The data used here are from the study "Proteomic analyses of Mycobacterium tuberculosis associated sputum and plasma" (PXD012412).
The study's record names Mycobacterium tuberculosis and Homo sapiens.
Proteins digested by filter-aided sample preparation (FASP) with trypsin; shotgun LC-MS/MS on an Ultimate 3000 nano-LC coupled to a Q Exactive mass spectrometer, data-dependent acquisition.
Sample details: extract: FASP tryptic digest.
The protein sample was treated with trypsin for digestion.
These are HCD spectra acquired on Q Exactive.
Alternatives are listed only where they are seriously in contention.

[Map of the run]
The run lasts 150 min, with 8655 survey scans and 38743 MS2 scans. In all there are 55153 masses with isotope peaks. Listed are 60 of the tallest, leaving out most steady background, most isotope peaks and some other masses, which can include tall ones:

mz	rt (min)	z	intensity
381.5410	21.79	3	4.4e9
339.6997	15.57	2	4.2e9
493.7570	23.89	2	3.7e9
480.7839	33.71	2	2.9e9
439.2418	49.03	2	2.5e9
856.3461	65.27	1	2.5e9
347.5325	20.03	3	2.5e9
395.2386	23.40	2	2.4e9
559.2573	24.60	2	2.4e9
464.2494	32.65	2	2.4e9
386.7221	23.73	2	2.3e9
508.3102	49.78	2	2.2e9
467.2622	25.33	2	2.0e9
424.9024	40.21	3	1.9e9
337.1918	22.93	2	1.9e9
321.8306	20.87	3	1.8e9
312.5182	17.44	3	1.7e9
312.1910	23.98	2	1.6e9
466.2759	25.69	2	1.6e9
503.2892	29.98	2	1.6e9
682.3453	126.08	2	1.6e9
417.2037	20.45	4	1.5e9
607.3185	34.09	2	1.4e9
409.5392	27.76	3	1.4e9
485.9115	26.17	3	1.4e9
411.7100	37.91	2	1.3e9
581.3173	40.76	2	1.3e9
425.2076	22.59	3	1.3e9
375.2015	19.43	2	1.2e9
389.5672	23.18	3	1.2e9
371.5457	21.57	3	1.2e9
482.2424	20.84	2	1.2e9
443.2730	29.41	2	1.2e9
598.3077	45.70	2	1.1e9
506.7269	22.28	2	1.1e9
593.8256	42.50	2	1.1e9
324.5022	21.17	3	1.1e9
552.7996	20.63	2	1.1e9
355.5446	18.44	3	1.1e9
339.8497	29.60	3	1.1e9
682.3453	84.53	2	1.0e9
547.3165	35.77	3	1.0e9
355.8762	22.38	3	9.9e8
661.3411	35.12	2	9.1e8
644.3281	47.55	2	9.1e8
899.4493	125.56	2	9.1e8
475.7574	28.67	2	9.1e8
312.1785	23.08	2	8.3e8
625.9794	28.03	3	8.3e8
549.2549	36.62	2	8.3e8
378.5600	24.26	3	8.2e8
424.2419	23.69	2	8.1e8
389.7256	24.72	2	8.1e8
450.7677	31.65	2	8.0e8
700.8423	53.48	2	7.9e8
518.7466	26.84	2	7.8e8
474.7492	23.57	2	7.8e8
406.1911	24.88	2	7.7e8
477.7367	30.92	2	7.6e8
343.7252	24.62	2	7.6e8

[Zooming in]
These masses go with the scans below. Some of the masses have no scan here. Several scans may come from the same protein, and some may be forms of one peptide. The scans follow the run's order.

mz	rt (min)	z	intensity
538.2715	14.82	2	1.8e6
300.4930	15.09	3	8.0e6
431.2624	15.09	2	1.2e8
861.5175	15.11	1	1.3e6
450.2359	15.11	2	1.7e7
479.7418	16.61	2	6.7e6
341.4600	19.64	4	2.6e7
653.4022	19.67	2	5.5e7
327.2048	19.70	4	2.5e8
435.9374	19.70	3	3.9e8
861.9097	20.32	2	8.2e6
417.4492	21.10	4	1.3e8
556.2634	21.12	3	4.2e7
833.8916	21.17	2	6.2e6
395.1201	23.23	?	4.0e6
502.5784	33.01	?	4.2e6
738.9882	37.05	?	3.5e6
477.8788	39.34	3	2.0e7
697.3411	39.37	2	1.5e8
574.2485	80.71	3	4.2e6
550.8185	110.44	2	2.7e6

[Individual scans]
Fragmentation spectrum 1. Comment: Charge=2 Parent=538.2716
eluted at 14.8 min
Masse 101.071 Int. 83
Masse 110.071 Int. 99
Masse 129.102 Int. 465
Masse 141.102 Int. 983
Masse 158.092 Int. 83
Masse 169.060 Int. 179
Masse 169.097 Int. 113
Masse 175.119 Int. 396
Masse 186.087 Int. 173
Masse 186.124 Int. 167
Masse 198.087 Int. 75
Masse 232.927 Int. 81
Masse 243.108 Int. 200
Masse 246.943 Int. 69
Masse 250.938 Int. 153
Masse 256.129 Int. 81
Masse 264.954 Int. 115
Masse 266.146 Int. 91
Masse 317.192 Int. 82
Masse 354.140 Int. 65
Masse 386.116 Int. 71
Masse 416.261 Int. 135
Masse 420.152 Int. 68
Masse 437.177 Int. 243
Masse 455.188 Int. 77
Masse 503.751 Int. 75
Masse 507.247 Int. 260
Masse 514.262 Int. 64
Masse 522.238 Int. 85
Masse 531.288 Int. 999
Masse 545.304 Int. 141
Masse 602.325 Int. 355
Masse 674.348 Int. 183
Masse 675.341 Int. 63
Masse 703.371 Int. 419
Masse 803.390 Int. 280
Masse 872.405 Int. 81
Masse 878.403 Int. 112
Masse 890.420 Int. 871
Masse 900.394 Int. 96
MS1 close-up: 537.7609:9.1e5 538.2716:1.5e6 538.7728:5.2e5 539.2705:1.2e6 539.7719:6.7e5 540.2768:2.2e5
Candidate peptides:
  [Carbamidomethyl]-KSEEEVAAR (confidence 50%)
  K[Carbamidomethyl]SEEEVAAR (confidence 40%)
Too few site-determining ions to place the modification firmly.
Annotation (first sequence): {"y1-NH3+": 158.092, "y1+": 175.119, "b1+": 186.124, "b2-NH3+": 256.129, "y3+": 317.192, "y4+": 416.261, "y5+": 545.304, "y6+": 674.348, "y7+": 803.390, "y8-H2O+": 872.405, "y8+": 890.420}

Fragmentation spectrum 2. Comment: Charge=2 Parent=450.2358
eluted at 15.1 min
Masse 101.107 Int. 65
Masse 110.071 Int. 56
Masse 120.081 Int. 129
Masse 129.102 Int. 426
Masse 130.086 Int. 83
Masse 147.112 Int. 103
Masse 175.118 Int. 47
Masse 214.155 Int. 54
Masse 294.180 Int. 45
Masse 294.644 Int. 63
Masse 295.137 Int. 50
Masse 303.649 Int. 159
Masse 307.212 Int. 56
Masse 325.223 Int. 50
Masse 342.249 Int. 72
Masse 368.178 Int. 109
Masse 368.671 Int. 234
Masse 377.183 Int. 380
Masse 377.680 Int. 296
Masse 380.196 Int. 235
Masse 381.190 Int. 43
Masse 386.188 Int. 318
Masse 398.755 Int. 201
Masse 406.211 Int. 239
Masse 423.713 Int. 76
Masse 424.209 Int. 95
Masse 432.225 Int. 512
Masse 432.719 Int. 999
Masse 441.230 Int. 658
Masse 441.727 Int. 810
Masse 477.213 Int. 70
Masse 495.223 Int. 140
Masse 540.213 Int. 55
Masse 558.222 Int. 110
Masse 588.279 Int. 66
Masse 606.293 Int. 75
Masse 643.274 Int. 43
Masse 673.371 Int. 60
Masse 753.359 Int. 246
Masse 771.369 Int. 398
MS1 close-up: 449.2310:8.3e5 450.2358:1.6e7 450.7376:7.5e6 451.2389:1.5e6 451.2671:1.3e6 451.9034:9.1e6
Candidate peptides:
  KPVDKFK, carrying a calcium ion in place of two protons (+37.947 Da) at an undetermined site (confidence 85%)
Annotation: {"a1+": 101.107, "F immonium": 120.081, "y1-H2O+": 129.102, "y1-NH3+": 130.086, "y1+": 147.112, "y2+": 294.180, "b5-H2O++": 294.644, "b5-NH3++": 295.137, "b5++": 303.649, "b3-H2O+": 307.212, "b3+": 325.223, "b6-H2O++": 368.178, "b6-NH3++": 368.671, "b6++": 377.183, "y6++": 386.188, "precursor-H2O++": 441.230, "precursor-NH3++": 441.727, "y4-NH3+": 558.222, "b5-H2O+": 588.279, "b5+": 606.293, "b6+": 753.359, "y6+": 771.369}

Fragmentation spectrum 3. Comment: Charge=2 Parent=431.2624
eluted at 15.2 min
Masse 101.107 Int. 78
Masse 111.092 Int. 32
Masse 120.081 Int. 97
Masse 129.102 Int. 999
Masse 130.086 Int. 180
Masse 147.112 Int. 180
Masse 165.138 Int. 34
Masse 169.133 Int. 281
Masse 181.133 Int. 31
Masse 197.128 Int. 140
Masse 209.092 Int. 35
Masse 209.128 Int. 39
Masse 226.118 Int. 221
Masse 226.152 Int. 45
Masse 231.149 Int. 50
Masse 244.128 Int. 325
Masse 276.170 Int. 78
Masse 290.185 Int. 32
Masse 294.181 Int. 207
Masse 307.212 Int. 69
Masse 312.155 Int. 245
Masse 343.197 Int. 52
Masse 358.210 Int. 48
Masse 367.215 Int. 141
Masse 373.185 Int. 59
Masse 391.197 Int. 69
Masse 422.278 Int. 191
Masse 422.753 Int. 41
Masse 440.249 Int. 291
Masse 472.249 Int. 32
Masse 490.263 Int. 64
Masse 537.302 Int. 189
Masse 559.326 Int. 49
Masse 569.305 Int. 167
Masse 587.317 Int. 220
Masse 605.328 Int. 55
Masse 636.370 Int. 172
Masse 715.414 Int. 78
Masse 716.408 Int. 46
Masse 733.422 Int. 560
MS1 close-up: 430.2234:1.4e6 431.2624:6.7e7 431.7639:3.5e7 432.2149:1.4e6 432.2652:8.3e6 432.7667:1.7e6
Relative to scan 2, this peptide measures about 37.95 Da lighter. Shared peaks include scan 2's y1+ and y2+. Shifted by that mass, divided by the ion's charge: scan 2's b6+ to 715.414, b6++ to 358.210, y6+ to 733.422, y6++ to 367.215.
Candidate peptides:
  KPVDKFK (confidence 99%)
Annotation: {"a1+": 101.107, "F immonium": 120.081, "y1-H2O+": 129.102, "y1-NH3+": 130.086, "y1+": 147.112, "PV-CO internal": 169.133, "PV internal": 197.128, "b2-NH3+": 209.128, "b2+": 226.152, "DK internal": 244.128, "y2-H2O+": 276.170, "y2+": 294.181, "b3-H2O+": 307.212, "PVD internal": 312.155, "VDK internal": 343.197, "b6++": 358.210, "y6++": 367.215, "DKF internal": 391.197, "y3+": 422.278, "precursor-NH3++": 422.753, "b4+": 440.249, "VDKF internal": 490.263, "y4+": 537.302, "PVDKF internal": 587.317, "y5+": 636.370, "b6+": 715.414, "y6+": 733.422}

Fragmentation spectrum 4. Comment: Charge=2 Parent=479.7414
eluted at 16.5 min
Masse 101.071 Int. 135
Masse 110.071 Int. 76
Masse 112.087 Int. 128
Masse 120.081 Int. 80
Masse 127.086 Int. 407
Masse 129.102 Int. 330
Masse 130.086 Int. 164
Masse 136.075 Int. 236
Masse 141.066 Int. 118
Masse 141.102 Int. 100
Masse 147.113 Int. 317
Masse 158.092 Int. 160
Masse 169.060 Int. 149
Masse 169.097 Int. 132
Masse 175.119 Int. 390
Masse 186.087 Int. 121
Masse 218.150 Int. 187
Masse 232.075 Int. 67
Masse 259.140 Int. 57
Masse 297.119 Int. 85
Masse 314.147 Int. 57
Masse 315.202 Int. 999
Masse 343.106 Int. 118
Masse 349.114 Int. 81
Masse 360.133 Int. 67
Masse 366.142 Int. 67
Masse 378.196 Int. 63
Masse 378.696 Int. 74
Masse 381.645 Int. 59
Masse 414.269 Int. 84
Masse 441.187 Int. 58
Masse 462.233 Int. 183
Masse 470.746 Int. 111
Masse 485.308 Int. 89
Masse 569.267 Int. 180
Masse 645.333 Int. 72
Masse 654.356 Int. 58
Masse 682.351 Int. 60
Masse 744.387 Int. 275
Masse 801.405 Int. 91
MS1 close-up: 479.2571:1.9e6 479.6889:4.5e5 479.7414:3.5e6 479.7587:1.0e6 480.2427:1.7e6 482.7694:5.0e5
Candidate peptides:
  ANQC[Carbamidomethyl]AVPAK (confidence 99%)
Annotation: {"Q immonium": 101.071, "y1-H2O+": 129.102, "y1-NH3+": 130.086, "PA-CO internal": 141.102, "y1+": 147.113, "a2+": 158.092, "b2-NH3+": 169.060, "PA internal": 169.097, "b2+": 186.087, "y2+": 218.150, "C[Carbamidomethyl]A internal": 232.075, "b3-NH3+": 297.119, "b3+": 314.147, "y3+": 315.202, "QC[Carbamidomethyl]A internal": 360.133, "y4+": 414.269, "y5+": 485.308, "y6+": 645.333}

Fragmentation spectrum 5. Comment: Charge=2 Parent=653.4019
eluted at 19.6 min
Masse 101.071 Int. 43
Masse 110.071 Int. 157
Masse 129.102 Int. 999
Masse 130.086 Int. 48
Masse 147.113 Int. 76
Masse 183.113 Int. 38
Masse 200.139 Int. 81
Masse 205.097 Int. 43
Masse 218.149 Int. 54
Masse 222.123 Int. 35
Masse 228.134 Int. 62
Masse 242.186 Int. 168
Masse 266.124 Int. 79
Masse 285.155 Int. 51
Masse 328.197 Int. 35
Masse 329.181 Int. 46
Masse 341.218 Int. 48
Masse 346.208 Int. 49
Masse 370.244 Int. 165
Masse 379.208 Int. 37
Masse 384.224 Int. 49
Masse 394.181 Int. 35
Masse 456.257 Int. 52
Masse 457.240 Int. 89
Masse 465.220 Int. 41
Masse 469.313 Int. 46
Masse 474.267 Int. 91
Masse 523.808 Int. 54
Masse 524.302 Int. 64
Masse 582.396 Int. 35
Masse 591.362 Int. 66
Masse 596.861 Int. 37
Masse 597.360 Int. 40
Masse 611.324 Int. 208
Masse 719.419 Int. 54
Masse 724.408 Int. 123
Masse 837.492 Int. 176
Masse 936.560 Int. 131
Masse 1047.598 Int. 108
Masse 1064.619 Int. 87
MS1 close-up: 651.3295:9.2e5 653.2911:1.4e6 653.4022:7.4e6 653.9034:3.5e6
Candidate peptides:
  LKQVLLHQQAK (confidence 99%)
Annotation: {"Q immonium": 101.071, "H immonium": 110.071, "y1-H2O+": 129.102, "y1-NH3+": 130.086, "y1+": 147.113, "y2-H2O+": 200.139, "y2+": 218.149, "QV internal": 228.134, "b2+": 242.186, "HQ internal": 266.124, "y3-H2O+": 328.197, "y3-NH3+": 329.181, "QVL internal": 341.218, "y3+": 346.208, "b3+": 370.244, "LHQ internal": 379.208, "HQQ internal": 394.181, "y4-H2O+": 456.257, "y4-NH3+": 457.240, "HQQA internal": 465.220, "b4+": 469.313, "y4+": 474.267, "y9-NH3++": 524.302, "b5+": 582.396, "y10++": 596.861, "y10++ iso1": 597.360, "y5+": 611.324, "y6+": 724.408, "y7+": 837.492, "y8+": 936.560, "y9-NH3+": 1047.598, "y9+": 1064.619}

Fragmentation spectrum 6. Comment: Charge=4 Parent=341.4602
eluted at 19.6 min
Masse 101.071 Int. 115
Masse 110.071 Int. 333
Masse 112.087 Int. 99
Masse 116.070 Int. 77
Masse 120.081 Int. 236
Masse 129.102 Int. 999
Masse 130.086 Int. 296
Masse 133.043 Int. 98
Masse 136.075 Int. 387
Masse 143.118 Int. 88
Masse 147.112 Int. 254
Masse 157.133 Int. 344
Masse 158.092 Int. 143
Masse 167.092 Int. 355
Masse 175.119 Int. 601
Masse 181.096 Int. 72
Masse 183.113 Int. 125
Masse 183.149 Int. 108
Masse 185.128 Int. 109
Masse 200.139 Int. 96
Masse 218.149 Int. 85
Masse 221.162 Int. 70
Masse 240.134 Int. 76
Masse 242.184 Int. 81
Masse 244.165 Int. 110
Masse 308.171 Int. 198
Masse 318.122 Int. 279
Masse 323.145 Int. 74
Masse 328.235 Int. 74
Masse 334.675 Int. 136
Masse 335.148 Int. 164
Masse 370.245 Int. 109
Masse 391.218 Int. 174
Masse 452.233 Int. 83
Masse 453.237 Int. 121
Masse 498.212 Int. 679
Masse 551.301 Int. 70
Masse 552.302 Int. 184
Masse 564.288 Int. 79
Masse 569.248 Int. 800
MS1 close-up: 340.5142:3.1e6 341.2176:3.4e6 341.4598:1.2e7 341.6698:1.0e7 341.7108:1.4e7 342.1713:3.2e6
Relative to scan 5, this peptide measures about 57.02 Da heavier. The peaks in common include scan 5's b2+, b3+, y1+ and y2+.
Candidate peptides:
  LKQVLLH[Carbamidomethyl]QQAK (confidence 70%)
Annotation: {"Q immonium": 101.071, "H immonium": 110.071, "y1-H2O+": 129.102, "y1-NH3+": 130.086, "y1+": 147.112, "y2-H2O+": 200.139, "y2+": 218.149, "b2+": 242.184, "y5++": 334.675, "b3+": 370.245, "y6++": 391.218}

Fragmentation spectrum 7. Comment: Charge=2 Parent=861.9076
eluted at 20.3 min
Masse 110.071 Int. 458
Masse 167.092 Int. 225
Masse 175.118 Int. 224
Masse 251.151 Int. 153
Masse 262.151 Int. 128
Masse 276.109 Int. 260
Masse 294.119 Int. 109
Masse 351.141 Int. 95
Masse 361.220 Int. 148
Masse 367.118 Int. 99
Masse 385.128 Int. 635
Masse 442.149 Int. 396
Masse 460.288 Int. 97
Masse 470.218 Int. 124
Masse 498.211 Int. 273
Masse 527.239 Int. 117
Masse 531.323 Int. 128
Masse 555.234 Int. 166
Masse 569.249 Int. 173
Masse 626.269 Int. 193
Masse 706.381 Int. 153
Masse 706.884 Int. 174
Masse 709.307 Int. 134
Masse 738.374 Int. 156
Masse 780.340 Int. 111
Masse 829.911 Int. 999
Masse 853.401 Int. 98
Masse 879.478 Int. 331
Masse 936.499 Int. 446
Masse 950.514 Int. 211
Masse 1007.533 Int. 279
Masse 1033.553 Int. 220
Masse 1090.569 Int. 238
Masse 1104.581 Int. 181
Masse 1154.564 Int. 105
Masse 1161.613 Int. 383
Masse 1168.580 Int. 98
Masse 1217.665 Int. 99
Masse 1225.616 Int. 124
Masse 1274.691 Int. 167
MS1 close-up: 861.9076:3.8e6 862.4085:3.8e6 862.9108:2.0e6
Candidate peptides:
  SC[Carbamidomethyl]HLAM[Oxidation]APNH[Carbamidomethyl]AVVSR (confidence 70%)
Annotation: {"H immonium": 110.071, "y1+": 175.118, "HL internal": 251.151, "y2+": 262.151, "y3+": 361.220, "b3-H2O+": 367.118, "b3+": 385.128, "y4+": 460.288, "a4+": 470.218, "b4+": 498.211, "y5+": 531.323, "b5+": 569.249, "y13-CH4SO++": 706.381, "y13-CH4SO++ iso1": 706.884, "y13++": 738.374, "precursor-CH4SO++": 829.911, "precursor-NH3++": 853.401, "y8+": 936.499, "y9+": 1007.533, "y10-CH4SO+": 1090.569, "y10+": 1154.564, "y11-CH4SO+": 1161.613, "y11+": 1225.616, "y12-CH4SO+": 1274.691}

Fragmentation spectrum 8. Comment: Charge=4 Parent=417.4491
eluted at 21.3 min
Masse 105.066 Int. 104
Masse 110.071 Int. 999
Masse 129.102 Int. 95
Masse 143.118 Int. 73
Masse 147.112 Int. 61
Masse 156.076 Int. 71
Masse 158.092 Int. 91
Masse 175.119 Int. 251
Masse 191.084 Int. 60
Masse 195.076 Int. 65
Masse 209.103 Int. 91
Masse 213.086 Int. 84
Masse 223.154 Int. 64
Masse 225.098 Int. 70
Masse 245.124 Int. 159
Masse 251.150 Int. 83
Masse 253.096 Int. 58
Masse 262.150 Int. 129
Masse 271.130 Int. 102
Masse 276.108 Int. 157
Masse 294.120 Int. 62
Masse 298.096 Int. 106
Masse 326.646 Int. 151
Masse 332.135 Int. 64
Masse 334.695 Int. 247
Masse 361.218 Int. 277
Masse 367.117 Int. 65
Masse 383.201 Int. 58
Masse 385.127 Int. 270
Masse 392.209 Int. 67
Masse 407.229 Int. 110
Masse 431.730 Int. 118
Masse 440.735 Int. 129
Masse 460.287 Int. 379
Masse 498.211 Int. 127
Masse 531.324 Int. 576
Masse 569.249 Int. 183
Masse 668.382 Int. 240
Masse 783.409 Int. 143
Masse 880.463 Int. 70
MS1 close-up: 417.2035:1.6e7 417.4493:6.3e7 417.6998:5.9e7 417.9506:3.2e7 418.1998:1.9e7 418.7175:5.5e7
Candidate peptides:
  SC[Carbamidomethyl]HLAM[Oxidation]APN[Deamidated]HAVVSR (confidence 99%)
Annotation: {"H immonium": 110.071, "y1-NH3+": 158.092, "y1+": 175.119, "HA internal": 209.103, "PN[Deamidated] internal": 213.086, "HL-CO internal": 223.154, "y2-NH3+": 245.124, "HL internal": 251.150, "y2+": 262.150, "C[Carbamidomethyl]H internal": 298.096, "y6++": 334.695, "y3+": 361.218, "b3-H2O+": 367.117, "y7-H2O++": 383.201, "b3+": 385.127, "y7++": 392.209, "y8-H2O++": 431.730, "y8++": 440.735, "y4+": 460.287, "b4+": 498.211, "y5+": 531.324, "b5+": 569.249, "y6+": 668.382, "y7+": 783.409, "y8+": 880.463}

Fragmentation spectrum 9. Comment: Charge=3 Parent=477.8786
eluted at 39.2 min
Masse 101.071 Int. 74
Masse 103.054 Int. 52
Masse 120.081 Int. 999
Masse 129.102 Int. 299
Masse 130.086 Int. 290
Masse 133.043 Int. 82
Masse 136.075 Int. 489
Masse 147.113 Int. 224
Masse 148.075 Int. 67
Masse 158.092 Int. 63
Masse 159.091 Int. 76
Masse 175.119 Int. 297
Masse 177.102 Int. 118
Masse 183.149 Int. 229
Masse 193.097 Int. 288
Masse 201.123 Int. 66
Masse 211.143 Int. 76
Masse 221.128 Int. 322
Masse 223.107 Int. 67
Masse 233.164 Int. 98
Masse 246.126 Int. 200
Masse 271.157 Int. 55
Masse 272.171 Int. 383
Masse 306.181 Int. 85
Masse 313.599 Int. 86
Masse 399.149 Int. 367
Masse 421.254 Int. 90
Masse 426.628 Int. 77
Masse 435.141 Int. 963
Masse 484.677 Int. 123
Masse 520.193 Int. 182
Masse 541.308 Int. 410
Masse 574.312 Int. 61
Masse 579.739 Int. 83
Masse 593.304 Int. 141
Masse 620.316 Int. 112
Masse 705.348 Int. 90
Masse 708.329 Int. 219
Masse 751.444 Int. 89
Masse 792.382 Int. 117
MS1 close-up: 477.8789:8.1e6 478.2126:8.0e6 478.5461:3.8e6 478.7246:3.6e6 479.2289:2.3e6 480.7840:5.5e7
Candidate peptides:
  C[Carbamidomethyl]LAENAGDVAFVK and a calcium ion in place of two protons (+37.947 Da), position not fixed by the fragments (confidence 40%)
Annotation: {"F immonium": 120.081, "y1-H2O+": 129.102, "y1-NH3+": 130.086, "a1+": 133.043, "y1+": 147.113, "a2+": 246.126}

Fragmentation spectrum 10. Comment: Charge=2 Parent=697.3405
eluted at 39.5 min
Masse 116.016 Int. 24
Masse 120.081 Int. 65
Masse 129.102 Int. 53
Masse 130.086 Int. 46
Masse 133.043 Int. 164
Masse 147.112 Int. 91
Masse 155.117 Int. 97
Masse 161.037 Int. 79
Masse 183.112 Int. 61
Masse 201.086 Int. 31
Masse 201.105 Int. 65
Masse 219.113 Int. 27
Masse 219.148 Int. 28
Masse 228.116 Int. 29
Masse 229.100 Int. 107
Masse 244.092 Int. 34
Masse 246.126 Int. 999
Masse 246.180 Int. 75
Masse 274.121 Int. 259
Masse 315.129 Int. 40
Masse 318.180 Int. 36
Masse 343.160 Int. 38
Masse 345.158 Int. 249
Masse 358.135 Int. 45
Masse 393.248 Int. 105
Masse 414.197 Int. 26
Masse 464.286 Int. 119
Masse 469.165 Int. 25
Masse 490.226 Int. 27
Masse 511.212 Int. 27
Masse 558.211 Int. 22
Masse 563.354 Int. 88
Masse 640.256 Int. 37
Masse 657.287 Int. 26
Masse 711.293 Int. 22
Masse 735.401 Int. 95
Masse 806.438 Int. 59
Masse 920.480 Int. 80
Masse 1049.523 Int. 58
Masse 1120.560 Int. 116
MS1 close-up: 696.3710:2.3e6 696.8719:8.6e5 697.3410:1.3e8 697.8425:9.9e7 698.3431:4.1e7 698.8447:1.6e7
Candidate peptides:
  C[Carbamidomethyl]LAENAGDVAFVK (confidence 99%)
Annotation: {"F immonium": 120.081, "y1-H2O+": 129.102, "y1-NH3+": 130.086, "a1+": 133.043, "y1+": 147.112, "AE internal": 201.086, "AF internal": 219.113, "EN internal": 244.092, "a2+": 246.126, "y2+": 246.180, "b2+": 274.121, "AEN internal": 315.129, "VAF internal": 318.180, "AGDV internal": 343.160, "b3+": 345.158, "NAGD internal": 358.135, "y3+": 393.248, "y4+": 464.286, "y5+": 563.354, "y7+": 735.401, "y8+": 806.438, "y9+": 920.480, "y10+": 1049.523, "y11+": 1120.560}

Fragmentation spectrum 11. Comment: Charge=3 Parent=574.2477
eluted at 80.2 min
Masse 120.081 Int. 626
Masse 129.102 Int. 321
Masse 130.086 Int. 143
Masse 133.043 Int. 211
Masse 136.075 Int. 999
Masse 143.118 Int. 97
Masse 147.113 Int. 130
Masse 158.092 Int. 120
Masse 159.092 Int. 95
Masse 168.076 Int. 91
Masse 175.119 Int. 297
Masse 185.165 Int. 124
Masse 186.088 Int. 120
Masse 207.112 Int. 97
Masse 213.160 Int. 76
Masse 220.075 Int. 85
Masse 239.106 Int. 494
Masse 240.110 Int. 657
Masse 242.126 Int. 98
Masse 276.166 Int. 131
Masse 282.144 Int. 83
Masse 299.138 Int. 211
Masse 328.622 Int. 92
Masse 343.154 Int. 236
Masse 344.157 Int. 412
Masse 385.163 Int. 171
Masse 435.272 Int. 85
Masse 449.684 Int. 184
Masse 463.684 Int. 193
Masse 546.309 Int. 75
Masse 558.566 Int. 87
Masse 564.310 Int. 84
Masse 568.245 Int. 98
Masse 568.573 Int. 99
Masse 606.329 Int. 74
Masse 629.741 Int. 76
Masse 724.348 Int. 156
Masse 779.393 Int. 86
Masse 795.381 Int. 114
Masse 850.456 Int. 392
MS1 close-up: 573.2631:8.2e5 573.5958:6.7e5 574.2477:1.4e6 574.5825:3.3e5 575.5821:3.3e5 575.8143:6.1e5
Candidate peptides:
  C[Carbamidomethyl]STSPLLEAC[Carbamidomethyl]EFLR and a calcium ion in place of two protons (+37.947 Da), position not fixed by the fragments (confidence 40%)
Annotation: {"F immonium": 120.081, "a1+": 133.043, "y1-NH3+": 158.092, "y1+": 175.119, "a2+": 220.075, "y3+": 435.272, "y4-H2O+": 546.309, "y4+": 564.310, "precursor-H2O+++": 568.245, "precursor-NH3+++": 568.573, "y5+": 724.348, "y6+": 795.381}

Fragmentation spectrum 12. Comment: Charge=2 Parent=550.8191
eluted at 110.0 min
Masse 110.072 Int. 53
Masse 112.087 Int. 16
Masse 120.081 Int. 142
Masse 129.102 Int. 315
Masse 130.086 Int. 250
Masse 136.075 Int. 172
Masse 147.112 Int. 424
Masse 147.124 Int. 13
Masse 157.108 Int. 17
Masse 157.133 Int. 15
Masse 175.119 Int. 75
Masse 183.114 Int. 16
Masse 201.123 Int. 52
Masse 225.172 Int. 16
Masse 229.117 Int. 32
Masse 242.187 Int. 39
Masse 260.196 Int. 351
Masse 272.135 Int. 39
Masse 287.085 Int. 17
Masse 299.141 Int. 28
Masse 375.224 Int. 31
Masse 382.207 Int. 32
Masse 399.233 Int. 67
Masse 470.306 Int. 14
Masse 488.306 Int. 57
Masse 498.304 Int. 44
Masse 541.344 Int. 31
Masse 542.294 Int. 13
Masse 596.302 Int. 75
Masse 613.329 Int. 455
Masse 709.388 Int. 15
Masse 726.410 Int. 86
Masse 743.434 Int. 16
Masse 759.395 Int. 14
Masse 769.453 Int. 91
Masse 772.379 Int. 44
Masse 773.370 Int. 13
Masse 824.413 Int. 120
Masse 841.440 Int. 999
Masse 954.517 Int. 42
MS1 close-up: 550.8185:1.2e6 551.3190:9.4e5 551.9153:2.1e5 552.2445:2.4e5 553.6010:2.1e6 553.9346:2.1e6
Candidate peptides:
  RLEVDIDIK (confidence 99%)
Annotation: {"R-NH3 immonium": 112.087, "y1-H2O+": 129.102, "y1-NH3+": 130.086, "y1+": 147.112, "EV-CO internal": 201.123, "EV internal": 229.117, "y2-H2O+": 242.187, "y2+": 260.196, "y3+": 375.224, "b3-NH3+": 382.207, "b3+": 399.233, "a4+": 470.306, "y4+": 488.306, "b4+": 498.304, "b5-NH3+": 596.302, "b5+": 613.329, "b6-NH3+": 709.388, "b6+": 726.410, "b7-NH3+": 824.413, "b7+": 841.440, "b8+": 954.517}

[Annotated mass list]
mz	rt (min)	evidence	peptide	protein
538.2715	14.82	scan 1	[Carbamidomethyl]-KSEEEVAAR (site uncertain)	LTF
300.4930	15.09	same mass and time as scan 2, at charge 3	KPVDKFK with a calcium ion in place of two protons (+37.947 Da); the site is not settled	LTF
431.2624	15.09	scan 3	KPVDKFK	LTF
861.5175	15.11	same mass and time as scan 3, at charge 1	KPVDKFK	LTF
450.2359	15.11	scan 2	KPVDKFK with a calcium ion in place of two protons (+37.947 Da); the site is not settled	LTF
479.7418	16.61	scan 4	ANQC[Carbamidomethyl]AVPAK	TFF3
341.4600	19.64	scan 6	LKQVLLH[Carbamidomethyl]QQAK (uncertain)	LTF, if the peptide is right
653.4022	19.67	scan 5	LKQVLLHQQAK	LTF
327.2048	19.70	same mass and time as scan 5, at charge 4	LKQVLLHQQAK	LTF
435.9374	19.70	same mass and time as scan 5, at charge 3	LKQVLLHQQAK	LTF
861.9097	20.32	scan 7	SC[Carbamidomethyl]HLAM[Oxidation]APNH[Carbamidomethyl]AVVSR (uncertain)	LTF, if the peptide is right
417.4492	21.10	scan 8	SC[Carbamidomethyl]HLAM[Oxidation]APN[Deamidated]HAVVSR	LTF
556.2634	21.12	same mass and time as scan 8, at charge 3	SC[Carbamidomethyl]HLAM[Oxidation]APN[Deamidated]HAVVSR	LTF
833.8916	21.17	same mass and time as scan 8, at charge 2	SC[Carbamidomethyl]HLAM[Oxidation]APN[Deamidated]HAVVSR	LTF
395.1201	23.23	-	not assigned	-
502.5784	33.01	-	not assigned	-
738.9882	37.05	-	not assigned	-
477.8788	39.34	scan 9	C[Carbamidomethyl]LAENAGDVAFVK plus a calcium ion in place of two protons (+37.947 Da), site not determined (only a guess)	LTF, if the peptide is right
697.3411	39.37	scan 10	C[Carbamidomethyl]LAENAGDVAFVK	LTF
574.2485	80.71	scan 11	C[Carbamidomethyl]STSPLLEAC[Carbamidomethyl]EFLR + a calcium ion in place of two protons (+37.947 Da) (site open) (only a guess)	LTF, if the peptide is right
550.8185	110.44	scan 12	RLEVDIDIK	FGA

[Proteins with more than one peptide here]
- Scans 1, 2, 3, 5, 8 and 10: 5 peptides of Lactotransferrin (LTF, P02788). These scans cover residues 256-262, 352-360, 553-565, 607-621 and 628-638 of its 710 residues. Scans 6, 7, 9 and 11 may belong here too.